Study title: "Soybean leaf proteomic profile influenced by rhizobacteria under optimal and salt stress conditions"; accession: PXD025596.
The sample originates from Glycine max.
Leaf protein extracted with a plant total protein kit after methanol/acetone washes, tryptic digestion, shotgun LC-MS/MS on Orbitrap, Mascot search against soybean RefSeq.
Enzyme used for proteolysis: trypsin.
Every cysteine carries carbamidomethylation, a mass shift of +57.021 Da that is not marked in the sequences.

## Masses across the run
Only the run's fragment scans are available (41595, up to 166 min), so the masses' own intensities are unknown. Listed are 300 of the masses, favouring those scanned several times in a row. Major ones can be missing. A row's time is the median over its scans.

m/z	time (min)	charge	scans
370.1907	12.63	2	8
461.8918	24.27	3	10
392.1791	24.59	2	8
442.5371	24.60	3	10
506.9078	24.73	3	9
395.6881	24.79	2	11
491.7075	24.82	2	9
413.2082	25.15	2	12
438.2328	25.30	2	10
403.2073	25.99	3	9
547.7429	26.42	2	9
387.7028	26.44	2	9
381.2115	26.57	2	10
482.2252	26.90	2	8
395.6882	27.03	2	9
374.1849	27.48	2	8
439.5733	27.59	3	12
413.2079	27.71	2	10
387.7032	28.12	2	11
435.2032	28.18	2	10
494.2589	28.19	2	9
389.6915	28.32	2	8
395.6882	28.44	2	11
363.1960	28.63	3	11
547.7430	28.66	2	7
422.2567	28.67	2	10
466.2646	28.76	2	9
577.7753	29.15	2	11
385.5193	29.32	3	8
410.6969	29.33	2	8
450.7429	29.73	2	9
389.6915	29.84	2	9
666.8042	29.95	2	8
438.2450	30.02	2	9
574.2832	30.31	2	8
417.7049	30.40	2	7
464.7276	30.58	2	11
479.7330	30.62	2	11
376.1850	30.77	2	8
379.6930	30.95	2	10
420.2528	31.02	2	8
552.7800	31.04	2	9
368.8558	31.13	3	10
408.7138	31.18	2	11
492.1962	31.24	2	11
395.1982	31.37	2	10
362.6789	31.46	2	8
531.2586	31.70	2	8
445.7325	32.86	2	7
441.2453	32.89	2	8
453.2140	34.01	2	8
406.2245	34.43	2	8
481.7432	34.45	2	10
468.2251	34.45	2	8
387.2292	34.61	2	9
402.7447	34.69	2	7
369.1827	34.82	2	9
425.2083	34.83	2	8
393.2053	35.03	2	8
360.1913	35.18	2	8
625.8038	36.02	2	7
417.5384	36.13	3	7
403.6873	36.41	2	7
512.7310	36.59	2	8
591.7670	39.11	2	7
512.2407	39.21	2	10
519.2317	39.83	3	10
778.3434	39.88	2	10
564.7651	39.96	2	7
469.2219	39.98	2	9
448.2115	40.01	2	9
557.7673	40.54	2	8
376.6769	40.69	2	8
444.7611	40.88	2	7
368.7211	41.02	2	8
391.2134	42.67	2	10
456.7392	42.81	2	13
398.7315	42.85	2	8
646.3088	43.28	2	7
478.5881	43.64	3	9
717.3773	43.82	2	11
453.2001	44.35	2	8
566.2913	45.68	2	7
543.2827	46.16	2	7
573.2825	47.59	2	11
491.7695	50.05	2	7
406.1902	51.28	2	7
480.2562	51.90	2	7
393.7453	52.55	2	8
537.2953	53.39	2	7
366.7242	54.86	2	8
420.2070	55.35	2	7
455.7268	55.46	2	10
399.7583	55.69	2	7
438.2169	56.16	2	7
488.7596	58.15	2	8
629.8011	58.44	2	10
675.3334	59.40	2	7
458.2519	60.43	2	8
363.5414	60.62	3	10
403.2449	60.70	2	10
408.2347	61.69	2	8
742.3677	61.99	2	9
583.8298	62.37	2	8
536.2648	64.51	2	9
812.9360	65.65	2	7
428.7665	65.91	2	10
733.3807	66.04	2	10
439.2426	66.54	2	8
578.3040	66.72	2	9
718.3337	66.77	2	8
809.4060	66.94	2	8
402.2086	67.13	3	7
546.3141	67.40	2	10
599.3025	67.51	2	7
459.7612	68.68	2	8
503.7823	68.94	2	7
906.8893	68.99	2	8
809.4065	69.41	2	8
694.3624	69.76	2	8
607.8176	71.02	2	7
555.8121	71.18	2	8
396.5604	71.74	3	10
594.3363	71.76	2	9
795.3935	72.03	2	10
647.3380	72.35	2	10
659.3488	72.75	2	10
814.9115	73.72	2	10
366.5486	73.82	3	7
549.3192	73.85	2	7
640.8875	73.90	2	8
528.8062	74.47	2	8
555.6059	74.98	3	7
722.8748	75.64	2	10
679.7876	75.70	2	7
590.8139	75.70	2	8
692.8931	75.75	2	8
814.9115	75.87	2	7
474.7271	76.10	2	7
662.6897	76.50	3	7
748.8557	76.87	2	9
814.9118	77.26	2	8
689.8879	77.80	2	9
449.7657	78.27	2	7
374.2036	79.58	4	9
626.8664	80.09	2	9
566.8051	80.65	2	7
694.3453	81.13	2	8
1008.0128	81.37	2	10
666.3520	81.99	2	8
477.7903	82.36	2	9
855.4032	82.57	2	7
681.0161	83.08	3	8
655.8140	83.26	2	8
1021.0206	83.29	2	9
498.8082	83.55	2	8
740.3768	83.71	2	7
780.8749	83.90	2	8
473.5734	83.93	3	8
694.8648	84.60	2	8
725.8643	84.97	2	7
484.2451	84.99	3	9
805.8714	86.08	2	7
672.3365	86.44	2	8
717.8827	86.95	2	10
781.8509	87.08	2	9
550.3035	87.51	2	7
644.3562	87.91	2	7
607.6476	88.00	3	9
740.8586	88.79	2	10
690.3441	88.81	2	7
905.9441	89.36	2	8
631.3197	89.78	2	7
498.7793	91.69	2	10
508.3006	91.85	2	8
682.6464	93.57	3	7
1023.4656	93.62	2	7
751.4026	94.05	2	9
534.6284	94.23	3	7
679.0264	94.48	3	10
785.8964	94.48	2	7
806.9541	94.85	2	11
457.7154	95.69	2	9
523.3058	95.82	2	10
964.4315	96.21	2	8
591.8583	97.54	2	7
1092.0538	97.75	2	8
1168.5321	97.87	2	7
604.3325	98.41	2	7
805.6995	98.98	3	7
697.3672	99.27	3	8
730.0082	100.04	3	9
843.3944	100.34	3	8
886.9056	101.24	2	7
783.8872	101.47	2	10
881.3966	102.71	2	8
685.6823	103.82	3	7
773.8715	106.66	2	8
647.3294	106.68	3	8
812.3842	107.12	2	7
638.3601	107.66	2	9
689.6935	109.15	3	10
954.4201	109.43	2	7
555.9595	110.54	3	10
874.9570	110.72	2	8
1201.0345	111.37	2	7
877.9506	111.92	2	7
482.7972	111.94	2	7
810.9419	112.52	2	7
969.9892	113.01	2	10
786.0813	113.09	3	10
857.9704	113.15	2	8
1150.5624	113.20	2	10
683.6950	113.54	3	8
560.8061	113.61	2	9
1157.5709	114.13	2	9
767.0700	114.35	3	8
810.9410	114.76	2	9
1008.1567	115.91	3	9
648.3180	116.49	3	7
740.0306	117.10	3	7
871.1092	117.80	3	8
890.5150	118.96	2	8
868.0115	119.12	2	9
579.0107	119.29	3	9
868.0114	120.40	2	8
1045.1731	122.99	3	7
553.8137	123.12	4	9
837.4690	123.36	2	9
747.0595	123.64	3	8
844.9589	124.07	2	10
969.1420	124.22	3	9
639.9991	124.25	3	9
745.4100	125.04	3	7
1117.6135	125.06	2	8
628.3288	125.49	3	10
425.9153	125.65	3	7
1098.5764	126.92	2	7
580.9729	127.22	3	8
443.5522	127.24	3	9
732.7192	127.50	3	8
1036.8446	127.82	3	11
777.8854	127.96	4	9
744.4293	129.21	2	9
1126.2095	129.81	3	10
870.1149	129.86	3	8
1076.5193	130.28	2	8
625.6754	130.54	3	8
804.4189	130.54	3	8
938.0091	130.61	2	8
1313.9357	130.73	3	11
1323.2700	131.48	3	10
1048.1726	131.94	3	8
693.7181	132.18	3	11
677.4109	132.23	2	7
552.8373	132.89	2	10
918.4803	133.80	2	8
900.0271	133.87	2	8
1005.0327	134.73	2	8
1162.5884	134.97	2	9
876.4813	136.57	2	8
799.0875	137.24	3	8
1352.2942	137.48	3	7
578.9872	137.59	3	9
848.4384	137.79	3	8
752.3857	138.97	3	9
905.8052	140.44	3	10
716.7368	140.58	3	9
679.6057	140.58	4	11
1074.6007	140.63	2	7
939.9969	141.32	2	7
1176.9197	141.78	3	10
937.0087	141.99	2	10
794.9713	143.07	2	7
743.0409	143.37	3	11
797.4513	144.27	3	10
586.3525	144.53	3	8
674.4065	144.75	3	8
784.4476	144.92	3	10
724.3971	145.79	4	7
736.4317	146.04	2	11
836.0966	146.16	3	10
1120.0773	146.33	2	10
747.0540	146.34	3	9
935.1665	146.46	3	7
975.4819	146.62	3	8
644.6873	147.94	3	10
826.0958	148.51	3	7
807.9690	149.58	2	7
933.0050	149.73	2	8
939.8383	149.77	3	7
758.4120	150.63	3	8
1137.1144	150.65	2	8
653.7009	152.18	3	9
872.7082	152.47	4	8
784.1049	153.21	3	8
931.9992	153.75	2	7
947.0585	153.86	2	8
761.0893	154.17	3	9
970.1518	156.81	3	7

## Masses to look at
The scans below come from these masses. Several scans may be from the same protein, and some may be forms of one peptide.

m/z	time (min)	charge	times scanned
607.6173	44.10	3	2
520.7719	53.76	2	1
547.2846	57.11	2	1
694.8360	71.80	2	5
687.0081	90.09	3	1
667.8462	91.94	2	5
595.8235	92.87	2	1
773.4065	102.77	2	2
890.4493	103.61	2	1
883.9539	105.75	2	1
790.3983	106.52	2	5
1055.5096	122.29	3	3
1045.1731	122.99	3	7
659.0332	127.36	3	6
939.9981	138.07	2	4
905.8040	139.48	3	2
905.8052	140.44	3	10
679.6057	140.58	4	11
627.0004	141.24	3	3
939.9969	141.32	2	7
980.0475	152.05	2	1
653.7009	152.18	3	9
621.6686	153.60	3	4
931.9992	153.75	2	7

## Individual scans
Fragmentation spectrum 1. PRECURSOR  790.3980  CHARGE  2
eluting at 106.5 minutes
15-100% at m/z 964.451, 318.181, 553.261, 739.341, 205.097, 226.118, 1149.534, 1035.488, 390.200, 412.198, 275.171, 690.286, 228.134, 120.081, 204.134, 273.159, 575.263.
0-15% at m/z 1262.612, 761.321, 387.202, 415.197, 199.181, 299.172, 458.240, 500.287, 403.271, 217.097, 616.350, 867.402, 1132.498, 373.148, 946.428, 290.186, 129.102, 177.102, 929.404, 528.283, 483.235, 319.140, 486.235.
Possible peptides:
1) FGIINAPQWYDAGK [secure]
Protein: a variant or close relative of Chlorophyll a-b binding protein, chloroplastic (GLYMA_06G194900, A0A0R0JQ91)
Peaks accounted for: imm(F) (120.081); y1-H2O (129.102); a2 (177.102); y2 (204.134); b2 (205.097); internal PQ (226.118); internal IN (228.134); y3 (275.171); a3 (290.186); internal INA (299.172); b3 (318.181); y4 (390.200); internal PQW (412.198); internal APQW (483.235); b5-NH3 (528.283); y5 (553.261); y10^2 (575.263); b6 (616.350); internal PQWYD (690.286); y6 (739.341); internal PQWYDA (761.321); y7 (867.402); y8 (964.451); y9 (1035.488); y10-NH3 (1132.498); y10 (1149.534); y11 (1262.612)

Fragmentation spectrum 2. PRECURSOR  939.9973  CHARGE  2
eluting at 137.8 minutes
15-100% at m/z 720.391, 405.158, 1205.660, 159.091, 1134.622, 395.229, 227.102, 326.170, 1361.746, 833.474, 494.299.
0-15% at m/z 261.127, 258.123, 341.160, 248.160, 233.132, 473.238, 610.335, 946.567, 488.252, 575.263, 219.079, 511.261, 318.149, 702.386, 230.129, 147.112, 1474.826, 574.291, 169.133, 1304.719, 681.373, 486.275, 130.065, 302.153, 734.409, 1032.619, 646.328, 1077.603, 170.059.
Possible peptides:
1) WAM(ox)LGVAGMLLPEVFTK [secure]
Protein: Chlorophyll a-b binding protein, chloroplastic (GLYMA_06G194900, A0A0R0JQ91)
Peaks accounted for: y1 (147.112); imm(W) (159.091); internal AM(ox) (219.079); internal PE (227.102); a2 (230.129); internal M(ox)L-CO (233.132); y2 (248.160); b2 (258.123); internal M(ox)L (261.127); internal GML (302.153); internal M(ox)LG (318.149); internal PEV (326.170); b3-CH4SO (341.160); y3 (395.229); b3 (405.158); internal PEVF (473.238); y4 (494.299); b5 (575.263); b6-CH4SO (610.335); y13^2 (681.373); y6-H2O (702.386); y6 (720.391); y7 (833.474); y8 (946.567); y9 (1077.603); y10 (1134.622); y11 (1205.660); y12 (1304.719); y13 (1361.746); y14 (1474.826)

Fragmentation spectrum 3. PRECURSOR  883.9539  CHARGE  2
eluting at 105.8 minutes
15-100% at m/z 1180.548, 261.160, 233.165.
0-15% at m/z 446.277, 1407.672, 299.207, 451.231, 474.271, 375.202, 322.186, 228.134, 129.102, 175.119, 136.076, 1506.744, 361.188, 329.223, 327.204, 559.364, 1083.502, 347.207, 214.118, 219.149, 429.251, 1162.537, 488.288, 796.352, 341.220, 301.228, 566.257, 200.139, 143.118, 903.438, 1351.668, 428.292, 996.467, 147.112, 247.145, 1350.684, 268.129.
Possible peptides:
1) IFVGGIPSTVTEDEFR [secure]
Protein: a variant or close relative of RRM domain-containing protein (LOC100793209, I1N5J6)
Peaks accounted for: y1 (175.119); internal VGG (214.118); internal FV-CO (219.149); internal GGI (228.134); a2 (233.165); internal FV (247.145); b2 (261.160); y2 (322.186); internal VGGI (327.204); internal FVGG (361.188); a5 (446.277); y3 (451.231); b5 (474.271); y4 (566.257); y6 (796.352); y8 (996.467); y9 (1083.502); y10-H2O (1162.537); y10 (1180.548); y13 (1407.672); y14 (1506.744)

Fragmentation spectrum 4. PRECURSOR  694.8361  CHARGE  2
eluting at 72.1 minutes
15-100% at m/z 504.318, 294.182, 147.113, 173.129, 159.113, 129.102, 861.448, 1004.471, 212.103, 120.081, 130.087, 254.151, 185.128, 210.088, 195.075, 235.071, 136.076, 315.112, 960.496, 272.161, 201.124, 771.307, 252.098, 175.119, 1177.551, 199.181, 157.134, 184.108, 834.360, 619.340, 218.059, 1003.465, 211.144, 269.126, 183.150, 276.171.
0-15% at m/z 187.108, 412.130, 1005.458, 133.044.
Possible peptides:
1) NPGCVNQDPIFK [secure]
Protein: a variant or close relative of Chlorophyll a-b binding protein, chloroplastic (GLYMA_06G194900, A0A0R0JQ91)
Peaks accounted for: imm(F) (120.081); y1-H2O (129.102); y1-NH3 (130.087); imm(C(cam)) (133.044); y1 (147.113); internal PI-CO (183.150); a2 (184.108); b2-NH3 (195.075); internal PI (211.144); b2 (212.103); internal GC (218.059); b3-NH3 (252.098); b3 (269.126); y2-H2O (276.171); y2 (294.182); internal PGC (315.112); b4-NH3 (412.130); y4 (504.318); y5 (619.340); y7 (861.448)

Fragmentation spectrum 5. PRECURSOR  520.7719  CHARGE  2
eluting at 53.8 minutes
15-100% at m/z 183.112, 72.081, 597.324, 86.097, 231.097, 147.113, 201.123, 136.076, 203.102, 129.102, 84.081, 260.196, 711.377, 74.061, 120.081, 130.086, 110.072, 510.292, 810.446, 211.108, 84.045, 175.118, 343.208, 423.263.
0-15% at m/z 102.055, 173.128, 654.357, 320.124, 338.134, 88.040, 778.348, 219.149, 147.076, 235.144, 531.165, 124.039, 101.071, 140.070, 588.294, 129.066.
Possible peptides:
1) TEVGPVDAPR [secure]
Protein: RNA helicase (LOC100780515, K7MDW5)
Peaks accounted for: imm(V) (72.081); a1 (74.061); imm(E-H2O) (84.045); imm(D) (88.040); imm(E) (102.055); y1 (175.118); a2 (203.102); b2 (231.097); y3 (343.208); y6 (654.357); y7 (711.377); y8 (810.446)

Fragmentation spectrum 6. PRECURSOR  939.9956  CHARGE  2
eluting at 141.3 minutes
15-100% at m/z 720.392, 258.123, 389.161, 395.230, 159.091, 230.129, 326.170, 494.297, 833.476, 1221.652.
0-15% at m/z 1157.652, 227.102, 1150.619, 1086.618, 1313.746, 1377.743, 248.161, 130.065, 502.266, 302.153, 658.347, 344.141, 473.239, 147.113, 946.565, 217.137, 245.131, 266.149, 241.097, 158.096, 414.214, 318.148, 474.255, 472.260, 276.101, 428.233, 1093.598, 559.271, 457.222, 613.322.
Same precursor as scan 2, but 3 min later. A modification may sit on another residue here, which would move the fragments between the two sites. Shared peaks include that scan's b2, y1, y2, y3, y4, y6, y7 and y8.
Possible peptides:
1) WAMLGVAGM(ox)LLPEVFTK [secure]
Protein: Chlorophyll a-b binding protein, chloroplastic (GLYMA_06G194900, A0A0R0JQ91)
Peaks accounted for: y1 (147.113); imm(W) (159.091); internal ML-CO (217.137); internal PE (227.102); a2 (230.129); internal ML (245.131); y2 (248.161); b2 (258.123); internal AGM(ox) (276.101); internal MLG (302.153); internal GM(ox)L (318.148); internal PEV (326.170); b3 (389.161); y3 (395.230); internal PEVF (473.239); y4 (494.297); b5 (559.271); y6 (720.392); y7 (833.476); y8 (946.565); y10-CH4SO (1086.618); y9 (1093.598); y10 (1150.619); y11-CH4SO (1157.652); y11 (1221.652); y13-CH4SO (1313.746); y13 (1377.743)

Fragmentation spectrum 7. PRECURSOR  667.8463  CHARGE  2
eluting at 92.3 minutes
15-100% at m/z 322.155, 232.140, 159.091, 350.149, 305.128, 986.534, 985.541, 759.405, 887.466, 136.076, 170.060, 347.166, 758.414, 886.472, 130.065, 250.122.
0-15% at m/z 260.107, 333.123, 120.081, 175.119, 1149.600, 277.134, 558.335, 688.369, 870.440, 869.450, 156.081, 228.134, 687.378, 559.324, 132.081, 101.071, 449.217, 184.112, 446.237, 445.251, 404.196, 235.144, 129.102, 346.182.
Possible peptides:
1) WYVQAELVNGR [secure]
Protein: Chlorophyll a-b binding protein, chloroplastic (GLYMA_06G194900, A0A0R0JQ91)
Peaks accounted for: imm(Q) (101.071); imm(Y) (136.076); imm(W) (159.091); y1 (175.119); internal VQ (228.134); y2 (232.140); a2 (322.155); y3 (346.182); b2 (350.149); y4 (445.251); b3 (449.217); y5 (558.335); y6 (687.378); y7 (758.414); y8-NH3 (869.450); y8 (886.472); y9 (985.541)

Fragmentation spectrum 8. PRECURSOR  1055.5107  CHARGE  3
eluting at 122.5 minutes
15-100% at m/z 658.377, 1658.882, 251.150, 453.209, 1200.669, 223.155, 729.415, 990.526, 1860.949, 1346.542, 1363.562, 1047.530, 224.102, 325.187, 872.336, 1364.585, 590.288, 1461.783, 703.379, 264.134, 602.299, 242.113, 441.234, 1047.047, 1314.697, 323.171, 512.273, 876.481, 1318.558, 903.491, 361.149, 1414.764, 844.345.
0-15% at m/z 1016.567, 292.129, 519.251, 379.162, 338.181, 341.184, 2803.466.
Possible peptides:
1) QYSLPQHECGYPGSVFNPLNFAPTLEAK [probable]
Protein: Chlorophyll a-b binding protein, chloroplastic (GLYMA_06G194900, A0A0R0JQ91)
Peaks accounted for: internal PGS-H2O (224.102); internal PGS (242.113); a2 (264.134); b2 (292.129); internal NPL (325.187); internal PGSV (341.184); b3-H2O (361.149); b3 (379.162); internal PTLE (441.234); internal PTLEA (512.273); y6 (658.377); y7 (729.415); y8 (876.481); y9 (990.526); y11 (1200.669); y12 (1314.697); b11-NH3 (1346.542); b11 (1363.562); y13 (1461.783)
Probably mixed in: HLSDPFGNNLLTVIAGSAER, charge 2, m/z 1056.05; its peaks: b2 (251.150); b3 (338.181); b4 (453.209); y5 (519.251); y6 (590.288); y9 (903.491); y10 (1016.567); y14 (1414.764); y16 (1658.882); y18 (1860.949)

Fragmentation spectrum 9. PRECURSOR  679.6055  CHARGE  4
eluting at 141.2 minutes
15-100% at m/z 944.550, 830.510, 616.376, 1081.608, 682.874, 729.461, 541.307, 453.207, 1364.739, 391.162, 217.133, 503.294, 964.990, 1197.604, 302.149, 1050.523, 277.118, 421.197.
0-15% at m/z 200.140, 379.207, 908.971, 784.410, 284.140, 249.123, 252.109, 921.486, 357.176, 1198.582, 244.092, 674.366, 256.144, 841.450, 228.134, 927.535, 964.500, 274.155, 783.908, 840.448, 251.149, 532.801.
Possible peptides:
1) GPFENLLQHLSDPWHNTIINTIR [secure]
Protein: Chlorophyll a-b binding protein, chloroplastic (GLYMA_06G194900, A0A0R0JQ91)
Peaks accounted for: internal NL-CO (200.140); internal NL (228.134); internal EN (244.092); internal FE-CO (249.123); internal HL (251.149); internal HN (252.109); a3 (274.155); internal FE (277.118); b3-H2O (284.140); b3 (302.149); internal ENL (357.176); internal LQH (379.207); internal FEN (391.162); internal PWH (421.197); internal HLSD (453.207); y4 (503.294); y9-NH3^2 (532.801); y9^2 (541.307); y5 (616.376); y11-NH3^2 (674.366); y11^2 (682.874); y6 (729.461); y13^2 (783.908); y13^2 M+1 (784.410); y7 (830.510); y14^2 (840.448); y15^2 (908.971); y8-NH3 (927.535); y8 (944.550); y16-NH3^2 (964.500); b18^2 (1050.523); y9 (1081.608); y11 (1364.739)

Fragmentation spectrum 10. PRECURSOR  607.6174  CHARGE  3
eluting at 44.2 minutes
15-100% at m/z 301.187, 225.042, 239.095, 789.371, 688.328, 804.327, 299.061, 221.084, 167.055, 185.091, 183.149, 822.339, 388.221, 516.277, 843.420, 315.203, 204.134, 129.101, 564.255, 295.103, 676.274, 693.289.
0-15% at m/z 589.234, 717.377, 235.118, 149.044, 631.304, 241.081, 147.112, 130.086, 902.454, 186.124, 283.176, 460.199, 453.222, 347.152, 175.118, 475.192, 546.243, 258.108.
Possible peptides:
1) EEPHNSQPLTGDGASPGK [secure]
Protein: RRM domain-containing protein (LOC100793209, I1N5J6)
Peaks accounted for: y1-H2O (129.101); y1-NH3 (130.086); y1 (147.112); internal SP (185.091); y2-H2O (186.124); y2 (204.134); internal PH (235.118); b2-H2O (241.081); y3-H2O (283.176); y3 (301.187); y4 (388.221); b8^2 (460.199); b4-H2O (475.192); y6 (516.277); internal PHNSQ (564.255); b5-H2O (589.234); y7 (631.304); b6-H2O (676.274); y8 (688.328); y9 (789.371); b7-H2O (804.327); b7 (822.339); y10 (902.454)

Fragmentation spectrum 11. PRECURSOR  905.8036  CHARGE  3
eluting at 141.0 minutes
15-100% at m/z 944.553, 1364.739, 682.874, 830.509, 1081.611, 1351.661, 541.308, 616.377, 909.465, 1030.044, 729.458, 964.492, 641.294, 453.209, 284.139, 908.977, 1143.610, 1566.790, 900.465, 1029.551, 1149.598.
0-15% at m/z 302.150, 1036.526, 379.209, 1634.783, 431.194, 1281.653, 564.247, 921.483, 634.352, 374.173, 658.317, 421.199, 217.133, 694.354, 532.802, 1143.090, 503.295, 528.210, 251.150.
The same neutral mass as scan 9, at another charge and at about the same time. Shared peaks include that scan's y6, y7, y8, y9, y9^2, y11, y11^2 and y15^2.
Possible peptides:
1) GPFENLLQHLSDPWHNTIINTIR [secure]
Protein: Chlorophyll a-b binding protein, chloroplastic (GLYMA_06G194900, A0A0R0JQ91)
Peaks accounted for: internal HL (251.150); b3-H2O (284.139); b3 (302.150); internal PFE (374.173); internal LQH (379.209); internal PWH (421.199); b4 (431.194); internal HLSD (453.209); y4 (503.295); b5-NH3 (528.210); y9-NH3^2 (532.802); y9^2 (541.308); y5 (616.377); y10^2 (634.352); b6-NH3 (641.294); b6 (658.317); y11^2 (682.874); y6 (729.458); y7 (830.509); y15-NH3^2 (900.465); y15^2 (908.977); y8 (944.553); y16-NH3^2 (964.492); y17^2 (1029.551); y17^2 M+1 (1030.044); b9 (1036.526); y9 (1081.611); y19^2 (1143.090); b10 (1149.598); b12 (1351.661); y11 (1364.739); y13 (1566.790); b14 (1634.783)

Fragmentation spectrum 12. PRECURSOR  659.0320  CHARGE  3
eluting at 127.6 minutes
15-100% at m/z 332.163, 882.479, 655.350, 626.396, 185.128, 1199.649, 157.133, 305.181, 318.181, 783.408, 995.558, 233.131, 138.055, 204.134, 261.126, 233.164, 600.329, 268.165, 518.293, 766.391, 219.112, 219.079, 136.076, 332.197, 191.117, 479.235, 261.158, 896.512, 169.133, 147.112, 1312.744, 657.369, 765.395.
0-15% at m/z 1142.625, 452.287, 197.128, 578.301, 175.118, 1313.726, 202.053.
Possible peptides:
1) LAM(ox)LAFLGFIVQHNVTGK [secure]
Protein: Chlorophyll a-b binding protein, chloroplastic (GLYMA_06G194900, A0A0R0JQ91)
Peaks accounted for: y1 (147.112); a2 (157.133); b2 (185.128); internal AF-CO (191.117); y2 (204.134); internal AM(ox) (219.079); internal AF (219.112); internal M(ox)L-CO (233.131); internal FL-CO (233.164); internal M(ox)L (261.126); internal FL (261.158); b3-CH4SO (268.165); y3 (305.181); internal FLG (318.181); b3 (332.163); internal LAF (332.197); b5-CH4SO (452.287); internal M(ox)LAF (479.235); y5 (518.293); y11^2 (600.329); y6 (655.350); y7-H2O (765.395); y7 (783.408); y8 (882.479); y9 (995.558); y10 (1142.625); y11 (1199.649); y12 (1312.744)

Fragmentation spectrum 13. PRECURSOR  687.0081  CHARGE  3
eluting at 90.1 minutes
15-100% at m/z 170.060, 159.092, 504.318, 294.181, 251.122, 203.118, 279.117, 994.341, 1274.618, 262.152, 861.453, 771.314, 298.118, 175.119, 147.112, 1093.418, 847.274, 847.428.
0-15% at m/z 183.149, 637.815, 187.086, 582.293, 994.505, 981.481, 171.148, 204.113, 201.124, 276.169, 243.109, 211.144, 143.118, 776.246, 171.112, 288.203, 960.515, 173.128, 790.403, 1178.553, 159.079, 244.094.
Against scan 4, the neutral mass is about 670.34 Da heavier. Shared peaks include that scan's y1, y2, y4 and y7.
Possible peptides:
1) WQDIKNPGCVNQDPIFK [probable]
Protein: a variant or close relative of Chlorophyll a-b binding protein, chloroplastic (GLYMA_06G194900, A0A0R0JQ91)
Peaks accounted for: y1 (147.112); imm(W) (159.092); y2-H2O (276.169); y2 (294.181); b2-NH3 (298.118); y4 (504.318); y15^3 (582.293); y11^2 (637.815); y7 (861.453); y8 (960.515); y11 (1274.618)

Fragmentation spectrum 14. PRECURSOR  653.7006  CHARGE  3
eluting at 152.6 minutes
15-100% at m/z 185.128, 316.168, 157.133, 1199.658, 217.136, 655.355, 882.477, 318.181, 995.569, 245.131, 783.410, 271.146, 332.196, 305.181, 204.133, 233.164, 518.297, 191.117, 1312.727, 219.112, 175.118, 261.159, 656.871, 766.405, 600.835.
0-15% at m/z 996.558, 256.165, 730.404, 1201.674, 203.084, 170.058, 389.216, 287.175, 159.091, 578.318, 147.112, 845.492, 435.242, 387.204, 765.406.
Against scan 12, the neutral mass is about 15.99 Da lighter. Shared peaks include scan 12's y3, y5, y6, y7, y8, y9, y11 and y12. Shifted by that mass: that scan's b3 to 316.168.
Possible peptides:
1) LAMLAFLGFIVQHNVTGK [secure]
Protein: Chlorophyll a-b binding protein, chloroplastic (GLYMA_06G194900, A0A0R0JQ91)
Peaks accounted for: y1 (147.112); a2 (157.133); b2 (185.128); internal AF-CO (191.117); internal AM (203.084); y2 (204.133); internal ML-CO (217.136); internal AF (219.112); internal FL-CO (233.164); internal ML (245.131); internal FL (261.159); y3-H2O (287.175); y3 (305.181); b3 (316.168); internal FLG (318.181); internal LAF (332.196); internal AMLA (387.204); internal AFLG (389.216); y5 (518.297); y6 (655.355); y12^2 (656.871); y13^2 (730.404); y7-H2O (765.406); y7 (783.410); y8 (882.477); y9 (995.569); y11 (1199.658); y12 (1312.727)

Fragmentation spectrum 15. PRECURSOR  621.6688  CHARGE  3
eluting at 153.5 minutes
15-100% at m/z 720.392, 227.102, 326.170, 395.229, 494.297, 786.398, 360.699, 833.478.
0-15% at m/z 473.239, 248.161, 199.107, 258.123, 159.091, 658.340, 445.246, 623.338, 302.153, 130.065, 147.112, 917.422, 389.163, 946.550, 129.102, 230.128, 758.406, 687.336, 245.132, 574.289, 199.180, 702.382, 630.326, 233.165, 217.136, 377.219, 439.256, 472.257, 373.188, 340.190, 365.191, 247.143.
Compared with scan 6, this peptide measures about 15.99 Da lighter. Shared peaks include that scan's b3, y1, y2, y3, y4, y6, y7 and y8.
Possible peptides:
1) WAMLGVAGMLLPEVFTK [secure]
Protein: Chlorophyll a-b binding protein, chloroplastic (GLYMA_06G194900, A0A0R0JQ91)
Peaks accounted for: y1-H2O (129.102); y1 (147.112); imm(W) (159.091); internal PE-CO (199.107); internal ML-CO (217.136); internal PE (227.102); a2 (230.128); internal ML (245.132); internal VF (247.143); y2 (248.161); b2 (258.123); internal MLG (302.153); internal PEV (326.170); y6^2 (360.699); internal AMLG (373.188); y3-H2O (377.219); b3 (389.163); y3 (395.229); internal LPEV (439.256); internal PEVF (473.239); y4 (494.297); internal PEVFT (574.289); y5 (623.338); b6 (658.340); y6-H2O (702.382); y6 (720.392); a8 (758.406); b8 (786.398); y7 (833.478); y8 (946.550)

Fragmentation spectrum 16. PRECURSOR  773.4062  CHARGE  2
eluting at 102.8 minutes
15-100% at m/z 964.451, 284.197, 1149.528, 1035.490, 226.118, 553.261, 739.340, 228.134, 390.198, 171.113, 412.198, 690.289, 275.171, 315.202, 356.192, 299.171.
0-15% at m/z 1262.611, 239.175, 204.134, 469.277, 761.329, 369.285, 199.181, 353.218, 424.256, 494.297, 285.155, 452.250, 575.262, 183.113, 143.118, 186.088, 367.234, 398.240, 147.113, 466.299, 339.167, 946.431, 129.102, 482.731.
Possible peptides:
1) IGIINAPQWYDAGK [secure]
Protein: Chlorophyll a-b binding protein, chloroplastic (GLYMA_06G194900, A0A0R0JQ91)
Peaks accounted for: y1-H2O (129.102); a2 (143.118); y1 (147.113); b2 (171.113); internal NA (186.088); y2 (204.134); internal PQ (226.118); internal IN (228.134); y3 (275.171); b3 (284.197); internal INA (299.171); y4 (390.198); internal GIIN (398.240); internal PQW (412.198); y8^2 (482.731); b5-NH3 (494.297); y5 (553.261); internal PQWY (575.262); internal PQWYD (690.289); y6 (739.340); internal PQWYDA (761.329); y8 (964.451); y9 (1035.490); y10 (1149.528); y11 (1262.611)

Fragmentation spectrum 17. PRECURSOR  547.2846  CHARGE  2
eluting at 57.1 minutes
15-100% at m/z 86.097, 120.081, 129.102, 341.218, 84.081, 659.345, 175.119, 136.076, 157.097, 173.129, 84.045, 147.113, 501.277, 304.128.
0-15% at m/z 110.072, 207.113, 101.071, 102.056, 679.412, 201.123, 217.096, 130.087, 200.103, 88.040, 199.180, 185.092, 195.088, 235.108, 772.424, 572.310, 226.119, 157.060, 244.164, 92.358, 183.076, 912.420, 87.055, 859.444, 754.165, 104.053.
Possible peptides:
1) FSSISAPTQR [probable]
Protein: 1-aminocyclopropane-1-carboxylate synthase (LOC100811906, I1L3J8)
Peaks accounted for: imm(Q-NH3) (84.045); imm(L/I) (86.097); imm(Q) (101.071); imm(F) (120.081); internal SI-CO (173.129); y1 (175.119); internal SI (201.123); a2 (207.113); b2-H2O (217.096); b2 (235.108); b3-H2O (304.128); y4 (501.277); y5 (572.310); y6 (659.345); y7 (772.424)

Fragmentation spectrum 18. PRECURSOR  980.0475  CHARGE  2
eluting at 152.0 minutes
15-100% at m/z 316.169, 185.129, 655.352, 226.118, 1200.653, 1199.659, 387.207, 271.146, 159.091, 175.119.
The same neutral mass as scan 14, at another charge. Recurring here: scan 14's b2, b3, y6 and y11.
Possible peptides:
1) LAMLAFLGFIVQHNVTGK [uncertain]
Protein: Chlorophyll a-b binding protein, chloroplastic (GLYMA_06G194900, A0A0R0JQ91), if the peptide is right
Peaks accounted for: b2 (185.129); b3 (316.169); internal AMLA (387.207); y6 (655.352); y11 (1199.659); y11 M+1 (1200.653)

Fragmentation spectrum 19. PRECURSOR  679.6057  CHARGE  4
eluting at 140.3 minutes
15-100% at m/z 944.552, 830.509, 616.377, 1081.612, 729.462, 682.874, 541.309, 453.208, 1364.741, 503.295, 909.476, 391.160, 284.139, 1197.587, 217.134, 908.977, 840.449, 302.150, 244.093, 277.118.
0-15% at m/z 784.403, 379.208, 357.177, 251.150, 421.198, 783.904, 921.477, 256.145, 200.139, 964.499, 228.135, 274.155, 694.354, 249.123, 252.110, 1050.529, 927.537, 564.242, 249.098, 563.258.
The same precursor as scan 9. Recurring here: scan 9's y8, y9, y9^2, y11, y11^2, y13^2, y14^2 and y15^2.
Possible peptides:
1) GPFENLLQHLSDPWHNTIINTIR [secure]
Protein: Chlorophyll a-b binding protein, chloroplastic (GLYMA_06G194900, A0A0R0JQ91)
Peaks accounted for: internal NL-CO (200.139); internal NL (228.135); internal EN (244.093); internal FE-CO (249.123); internal HL (251.150); internal HN (252.110); a3 (274.155); internal FE (277.118); b3-H2O (284.139); b3 (302.150); internal ENL (357.177); internal LQH (379.208); internal FEN (391.160); internal PWH (421.198); internal HLSD (453.208); y4 (503.295); y9^2 (541.309); y5 (616.377); y11^2 (682.874); y6 (729.462); y13^2 (783.904); y13^2 M+1 (784.403); y7 (830.509); y14^2 (840.449); y15^2 (908.977); y15^2 M+1 (909.476); y8 (944.552); y16-NH3^2 (964.499); y9 (1081.612); y11 (1364.741)

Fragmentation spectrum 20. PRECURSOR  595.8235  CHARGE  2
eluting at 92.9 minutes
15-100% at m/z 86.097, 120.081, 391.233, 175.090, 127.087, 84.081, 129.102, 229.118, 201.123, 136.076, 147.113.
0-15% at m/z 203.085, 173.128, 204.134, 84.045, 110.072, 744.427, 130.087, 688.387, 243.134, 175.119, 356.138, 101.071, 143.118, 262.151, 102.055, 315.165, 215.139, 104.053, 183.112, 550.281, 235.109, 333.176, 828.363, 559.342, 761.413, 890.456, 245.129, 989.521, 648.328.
Possible peptides:
1) IDFAGAQVEIK [probable]
Protein: RRM domain-containing protein (LOC100793209, I1N5J6)
Peaks accounted for: imm(E-H2O) (84.045); imm(K-NH3) (84.081); imm(L/I) (86.097); imm(Q) (101.071); imm(E) (102.055); imm(F) (120.081); y1-H2O (129.102); y1-NH3 (130.087); y1 (147.113); a2 (201.123); internal EI-CO (215.139); b2 (229.118); internal EI (243.134); y7 (744.427)
Probably mixed in: MSHISTGGGASLELLEGK, charge 3, m/z 596.30; its peaks: y2 (204.134); y3 (333.176); b3 (356.138); y5 (559.342); y6 (688.387); b9 (828.363)

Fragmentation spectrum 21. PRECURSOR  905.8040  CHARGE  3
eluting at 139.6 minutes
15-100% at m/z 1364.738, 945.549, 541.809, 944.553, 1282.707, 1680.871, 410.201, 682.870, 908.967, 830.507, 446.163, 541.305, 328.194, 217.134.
The same precursor as scan 11. Recurring here: that scan's y7, y8, y9^2, y11, y11^2 and y15^2.
Possible peptides:
1) GPFENLLQHLSDPWHNTIINTIR [uncertain]
Protein: Chlorophyll a-b binding protein, chloroplastic (GLYMA_06G194900, A0A0R0JQ91), if the peptide is right
Peaks accounted for: y9^2 (541.305); y11^2 (682.870); y7 (830.507); y15^2 (908.967); y8 (944.553); y11 (1364.738)

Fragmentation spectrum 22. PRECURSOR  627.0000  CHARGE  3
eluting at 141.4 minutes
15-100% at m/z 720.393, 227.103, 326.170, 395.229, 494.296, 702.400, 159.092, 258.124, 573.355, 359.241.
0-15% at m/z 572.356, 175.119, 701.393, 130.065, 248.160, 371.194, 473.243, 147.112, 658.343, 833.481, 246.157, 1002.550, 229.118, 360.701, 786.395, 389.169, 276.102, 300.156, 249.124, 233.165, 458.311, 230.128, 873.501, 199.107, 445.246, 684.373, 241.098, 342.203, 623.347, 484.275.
The same neutral mass as scan 6, in a different charge state and at about the same time. Shared peaks include scan 6's b2, b3, y1, y2, y3, y4, y6 and y7.
Possible peptides:
1) WAMLGVAGM(ox)LLPEVFTK [secure]
Protein: Chlorophyll a-b binding protein, chloroplastic (GLYMA_06G194900, A0A0R0JQ91)
Peaks accounted for: y1 (147.112); imm(W) (159.092); internal PE-CO (199.107); internal PE (227.103); internal EV (229.118); a2 (230.128); y2 (248.160); internal FT (249.124); b2 (258.124); internal AGM(ox) (276.102); internal PEV (326.170); y6^2 (360.701); b3 (389.169); y3 (395.229); internal PEVF (473.243); y4 (494.296); y5 (623.347); b6 (658.343); y6 (720.393); b8 (786.395); y7 (833.481)

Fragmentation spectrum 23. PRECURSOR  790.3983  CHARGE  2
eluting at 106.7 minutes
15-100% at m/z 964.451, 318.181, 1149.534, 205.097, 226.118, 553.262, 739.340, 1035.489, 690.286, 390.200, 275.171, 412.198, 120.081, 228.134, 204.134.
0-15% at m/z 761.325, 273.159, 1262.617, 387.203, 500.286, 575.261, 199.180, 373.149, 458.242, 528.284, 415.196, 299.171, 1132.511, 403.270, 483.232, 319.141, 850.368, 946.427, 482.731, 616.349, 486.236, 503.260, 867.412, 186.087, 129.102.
The same precursor as scan 1 and at about the same time. The peaks in common include scan 1's y3, y4, y5, y6, y8, y9, y10 and y11.
Possible peptides:
1) FGIINAPQWYDAGK [secure]
Protein: a variant or close relative of Chlorophyll a-b binding protein, chloroplastic (GLYMA_06G194900, A0A0R0JQ91)
Peaks accounted for: imm(F) (120.081); y1-H2O (129.102); internal NA (186.087); y2 (204.134); b2 (205.097); internal PQ (226.118); internal IN (228.134); y3 (275.171); internal INA (299.171); b3 (318.181); y4 (390.200); internal PQW (412.198); y8^2 (482.731); internal APQW (483.232); b5-NH3 (528.284); y5 (553.262); internal PQWY (575.261); b6 (616.349); internal PQWYD (690.286); y6 (739.340); internal PQWYDA (761.325); y7-NH3 (850.368); y8 (964.451); y9 (1035.489); y10-NH3 (1132.511); y10 (1149.534); y11 (1262.617)

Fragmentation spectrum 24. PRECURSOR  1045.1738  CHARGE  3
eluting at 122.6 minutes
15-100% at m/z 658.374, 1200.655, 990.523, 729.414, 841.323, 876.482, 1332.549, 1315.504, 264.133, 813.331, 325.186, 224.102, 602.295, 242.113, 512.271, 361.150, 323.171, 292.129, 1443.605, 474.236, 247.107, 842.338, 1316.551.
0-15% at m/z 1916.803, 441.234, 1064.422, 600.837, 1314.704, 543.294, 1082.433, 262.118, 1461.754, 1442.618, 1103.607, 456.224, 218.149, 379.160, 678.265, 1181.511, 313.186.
Possible peptides:
1) QYSLPPHECGYPGSVFNPLNFAPTLEAK [probable]
Protein: a variant or close relative of Chlorophyll a-b binding protein, chloroplastic (GLYMA_06G194900, A0A0R0JQ91)
Peaks accounted for: y2 (218.149); internal PGS-H2O (224.102); internal PGS (242.113); internal FN (262.118); a2 (264.133); b2 (292.129); internal NPL (325.186); b3-H2O (361.150); b3 (379.160); internal PTLE (441.234); b4-H2O (474.236); internal PTLEA (512.271); internal PLNFA (543.294); y11^2 (600.837); internal PGSVFN (602.295); y6 (658.374); internal PPHECG (678.265); y7 (729.414); y8 (876.482); y9 (990.523); y10 (1103.607); y11 (1200.655); y12 (1314.704); b11 (1332.549); y13 (1461.754); b17-NH3 (1916.803)

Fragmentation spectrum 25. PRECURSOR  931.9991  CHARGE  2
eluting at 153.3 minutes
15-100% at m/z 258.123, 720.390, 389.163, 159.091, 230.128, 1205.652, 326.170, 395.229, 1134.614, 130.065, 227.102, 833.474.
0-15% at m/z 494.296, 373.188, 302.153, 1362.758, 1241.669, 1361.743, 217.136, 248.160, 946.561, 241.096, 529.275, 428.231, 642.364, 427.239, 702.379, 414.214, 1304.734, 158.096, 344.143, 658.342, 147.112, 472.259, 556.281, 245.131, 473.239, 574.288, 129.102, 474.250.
Same neutral mass as scan 15, in a different charge state and at about the same time. Shared peaks include that scan's b6, y1, y2, y3, y4, y6, y7 and y8.
Possible peptides:
1) WAMLGVAGMLLPEVFTK [secure]
Protein: Chlorophyll a-b binding protein, chloroplastic (GLYMA_06G194900, A0A0R0JQ91)
Peaks accounted for: y1-H2O (129.102); y1 (147.112); imm(W) (159.091); internal ML-CO (217.136); internal PE (227.102); a2 (230.128); internal ML (245.131); y2 (248.160); b2 (258.123); internal MLG (302.153); internal PEV (326.170); internal AMLG (373.188); b3 (389.163); y3 (395.229); internal PEVF (473.239); y4 (494.296); internal PEVFT (574.288); b6 (658.342); y6-H2O (702.379); y6 (720.390); y7 (833.474); y8 (946.561); y10 (1134.614); y11 (1205.652); y12 (1304.734); y13 (1361.743); y13 M+1 (1362.758)

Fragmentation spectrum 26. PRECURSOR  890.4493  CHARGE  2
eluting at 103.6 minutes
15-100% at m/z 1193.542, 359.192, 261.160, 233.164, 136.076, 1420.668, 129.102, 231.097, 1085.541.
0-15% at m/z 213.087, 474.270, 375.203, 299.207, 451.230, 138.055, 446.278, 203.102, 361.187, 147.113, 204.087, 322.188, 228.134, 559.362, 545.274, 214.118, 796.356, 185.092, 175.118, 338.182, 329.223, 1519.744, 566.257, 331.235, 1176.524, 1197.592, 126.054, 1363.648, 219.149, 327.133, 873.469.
Possible peptides:
1) IFVGGIPSNVTEDEFR [secure]
Protein: RRM domain-containing protein (LOC100793209, I1N5J6)
Peaks accounted for: y1 (175.118); internal PS (185.092); internal TE-CO (203.102); internal TE-H2O (213.087); internal NV (214.118); internal GGI (228.134); internal TE (231.097); a2 (233.164); b2 (261.160); y2 (322.188); internal FVGG (361.187); a5 (446.278); y3 (451.230); b5 (474.270); y4 (566.257); y10-NH3 (1176.524); y10 (1193.542); y12 (1363.648); y13 (1420.668); y14 (1519.744)

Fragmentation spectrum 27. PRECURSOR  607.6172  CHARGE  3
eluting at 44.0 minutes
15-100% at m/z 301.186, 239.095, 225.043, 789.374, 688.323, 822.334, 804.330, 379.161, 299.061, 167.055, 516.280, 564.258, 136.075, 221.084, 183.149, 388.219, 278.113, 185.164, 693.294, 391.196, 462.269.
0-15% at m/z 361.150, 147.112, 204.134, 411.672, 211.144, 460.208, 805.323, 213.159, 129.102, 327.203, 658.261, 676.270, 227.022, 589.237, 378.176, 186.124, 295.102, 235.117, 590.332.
Same precursor as scan 10 and at about the same time. The peaks in common include scan 10's b7, y1, y2, y3, y4, y6, y8 and y9.
Possible peptides:
1) EEPHNSQPLTGDGASPGK [secure]
Protein: RRM domain-containing protein (LOC100793209, I1N5J6)
Peaks accounted for: y1-H2O (129.102); y1 (147.112); internal PL-CO (183.149); y2-H2O (186.124); y2 (204.134); internal PL (211.144); internal PH (235.117); y3 (301.186); y4 (388.219); b7^2 (411.672); y6 (516.280); b5-H2O (589.237); b6-H2O (676.270); y8 (688.323); y9 (789.374); b7-H2O (804.330); b7 (822.334)

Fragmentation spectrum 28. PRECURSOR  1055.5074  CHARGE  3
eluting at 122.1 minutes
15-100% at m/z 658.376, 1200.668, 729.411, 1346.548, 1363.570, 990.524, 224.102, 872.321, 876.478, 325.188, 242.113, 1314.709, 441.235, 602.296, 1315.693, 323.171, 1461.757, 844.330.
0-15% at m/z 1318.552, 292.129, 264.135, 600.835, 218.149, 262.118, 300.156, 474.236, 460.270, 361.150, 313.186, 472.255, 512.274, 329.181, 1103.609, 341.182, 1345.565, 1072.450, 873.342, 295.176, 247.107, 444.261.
Same precursor as scan 8 and at about the same time. Recurring here: scan 8's b11, y6, y7, y8, y9, y11, y12 and y13.
Possible peptides:
1) QYSLPQHECGYPGSVFNPLNFAPTLEAK [probable]
Protein: Chlorophyll a-b binding protein, chloroplastic (GLYMA_06G194900, A0A0R0JQ91)
Peaks accounted for: y2 (218.149); internal PGS-H2O (224.102); internal PGS (242.113); internal FN (262.118); a2 (264.135); b2 (292.129); internal NPL (325.188); y3-H2O (329.181); internal PGSV (341.182); b3-H2O (361.150); internal PTLE (441.235); y4 (460.270); internal FNPL (472.255); b4-H2O (474.236); internal PTLEA (512.274); y11^2 (600.835); internal PGSVFN (602.296); y6 (658.376); y7 (729.411); y8 (876.478); y9 (990.524); y10 (1103.609); y11 (1200.668); y12 (1314.709); b11-H2O (1345.565); b11-NH3 (1346.548); b11 (1363.570); y13 (1461.757)

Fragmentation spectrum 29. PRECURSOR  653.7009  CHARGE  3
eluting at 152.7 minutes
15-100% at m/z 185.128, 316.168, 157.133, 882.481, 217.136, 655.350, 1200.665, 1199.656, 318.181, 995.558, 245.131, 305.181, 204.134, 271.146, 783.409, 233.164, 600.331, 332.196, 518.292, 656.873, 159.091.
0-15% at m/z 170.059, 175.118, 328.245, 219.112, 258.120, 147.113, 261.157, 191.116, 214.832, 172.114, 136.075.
The same precursor as scan 14 and at about the same time. Recurring here: that scan's y3, y5, y6, y7, y8, y9, y11 and y12^2.
Possible peptides:
1) LAMLAFLGFIVQHNVTGK [secure]
Protein: Chlorophyll a-b binding protein, chloroplastic (GLYMA_06G194900, A0A0R0JQ91)
Peaks accounted for: y1 (147.113); a2 (157.133); b2 (185.128); internal AF-CO (191.116); y2 (204.134); internal ML-CO (217.136); internal AF (219.112); internal FL-CO (233.164); internal ML (245.131); internal FL (261.157); y3 (305.181); b3 (316.168); internal FLG (318.181); internal LAF (332.196); y5 (518.292); y11^2 (600.331); y6 (655.350); y12^2 (656.873); y7 (783.409); y8 (882.481); y9 (995.558); y11 (1199.656); y11 M+1 (1200.665)

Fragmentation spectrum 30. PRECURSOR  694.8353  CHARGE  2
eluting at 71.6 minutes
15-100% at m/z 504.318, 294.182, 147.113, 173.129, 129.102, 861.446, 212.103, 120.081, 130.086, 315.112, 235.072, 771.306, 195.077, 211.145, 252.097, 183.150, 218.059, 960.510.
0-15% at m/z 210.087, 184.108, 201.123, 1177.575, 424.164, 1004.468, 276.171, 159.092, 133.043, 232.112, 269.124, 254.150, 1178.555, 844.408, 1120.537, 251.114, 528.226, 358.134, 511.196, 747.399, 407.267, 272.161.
Same precursor as scan 4 and at about the same time. The peaks in common include scan 4's b2, b3, y1, y2, y4 and y7.
Possible peptides:
1) NPGCVNQDPIFK [secure]
Protein: a variant or close relative of Chlorophyll a-b binding protein, chloroplastic (GLYMA_06G194900, A0A0R0JQ91)
Peaks accounted for: imm(F) (120.081); y1-H2O (129.102); y1-NH3 (130.086); imm(C(cam)) (133.043); y1 (147.113); internal PI-CO (183.150); a2 (184.108); b2-NH3 (195.077); internal PI (211.145); b2 (212.103); internal GC (218.059); b3-H2O (251.114); b3-NH3 (252.097); b3 (269.124); y2-H2O (276.171); y2 (294.182); internal PGC (315.112); internal NQD (358.134); y3 (407.267); y4 (504.318); b5-NH3 (511.196); b5 (528.226); y6 (747.399); y7-NH3 (844.408); y7 (861.446); y8 (960.510); y9 (1120.537); y10 (1177.575)

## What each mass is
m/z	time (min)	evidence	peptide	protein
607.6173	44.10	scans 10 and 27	EEPHNSQPLTGDGASPGK	RRM domain-containing protein (I1N5J6)
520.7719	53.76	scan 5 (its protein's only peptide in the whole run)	TEVGPVDAPR	RNA helicase (K7MDW5) (rests on one peptide)
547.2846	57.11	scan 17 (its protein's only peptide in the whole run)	FSSISAPTQR	1-aminocyclopropane-1-carboxylate synthase (I1L3J8) (rests on one peptide)
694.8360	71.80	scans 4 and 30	NPGCVNQDPIFK	a variant or close relative of Chlorophyll a-b binding protein, chloroplastic (A0A0R0JQ91)
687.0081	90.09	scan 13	WQDIKNPGCVNQDPIFK	a variant or close relative of Chlorophyll a-b binding protein, chloroplastic (A0A0R0JQ91)
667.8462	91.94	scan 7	WYVQAELVNGR	Chlorophyll a-b binding protein, chloroplastic (A0A0R0JQ91)
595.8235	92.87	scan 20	IDFAGAQVEIK	RRM domain-containing protein (I1N5J6)
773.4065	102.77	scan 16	IGIINAPQWYDAGK	Chlorophyll a-b binding protein, chloroplastic (A0A0R0JQ91)
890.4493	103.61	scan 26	IFVGGIPSNVTEDEFR	RRM domain-containing protein (I1N5J6)
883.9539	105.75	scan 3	IFVGGIPSTVTEDEFR	a variant or close relative of RRM domain-containing protein (I1N5J6)
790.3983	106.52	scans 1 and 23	FGIINAPQWYDAGK	a variant or close relative of Chlorophyll a-b binding protein, chloroplastic (A0A0R0JQ91)
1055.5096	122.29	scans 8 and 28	QYSLPQHECGYPGSVFNPLNFAPTLEAK	Chlorophyll a-b binding protein, chloroplastic (A0A0R0JQ91)
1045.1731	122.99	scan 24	QYSLPPHECGYPGSVFNPLNFAPTLEAK	a variant or close relative of Chlorophyll a-b binding protein, chloroplastic (A0A0R0JQ91)
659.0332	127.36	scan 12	LAM(ox)LAFLGFIVQHNVTGK	Chlorophyll a-b binding protein, chloroplastic (A0A0R0JQ91)
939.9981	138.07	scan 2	WAM(ox)LGVAGMLLPEVFTK	Chlorophyll a-b binding protein, chloroplastic (A0A0R0JQ91)
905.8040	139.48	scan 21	GPFENLLQHLSDPWHNTIINTIR (uncertain)	Chlorophyll a-b binding protein, chloroplastic (A0A0R0JQ91), if the peptide is right
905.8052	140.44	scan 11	GPFENLLQHLSDPWHNTIINTIR	Chlorophyll a-b binding protein, chloroplastic (A0A0R0JQ91)
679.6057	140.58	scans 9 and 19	GPFENLLQHLSDPWHNTIINTIR	Chlorophyll a-b binding protein, chloroplastic (A0A0R0JQ91)
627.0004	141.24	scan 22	WAMLGVAGM(ox)LLPEVFTK	Chlorophyll a-b binding protein, chloroplastic (A0A0R0JQ91)
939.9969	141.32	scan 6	WAMLGVAGM(ox)LLPEVFTK	Chlorophyll a-b binding protein, chloroplastic (A0A0R0JQ91)
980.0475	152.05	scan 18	LAMLAFLGFIVQHNVTGK (uncertain)	Chlorophyll a-b binding protein, chloroplastic (A0A0R0JQ91), if the peptide is right
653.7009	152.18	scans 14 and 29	LAMLAFLGFIVQHNVTGK	Chlorophyll a-b binding protein, chloroplastic (A0A0R0JQ91)
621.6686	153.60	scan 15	WAMLGVAGMLLPEVFTK	Chlorophyll a-b binding protein, chloroplastic (A0A0R0JQ91)
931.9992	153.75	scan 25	WAMLGVAGMLLPEVFTK	Chlorophyll a-b binding protein, chloroplastic (A0A0R0JQ91)

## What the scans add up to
- Scans 1, 2, 4, 6, 7, 8, 9, 11, 12, 13, 14, 15, 16, 19, 22, 23, 24, 25, 28, 29 and 30: 10 peptides of Chlorophyll a-b binding protein, chloroplastic (GLYMA_06G194900, A0A0R0JQ91) or of its close relatives. Scans 18 and 21 may belong here too.
- Scans 3, 10, 20, 26 and 27: 4 peptides of RRM domain-containing protein (LOC100793209, I1N5J6) or of its close relatives.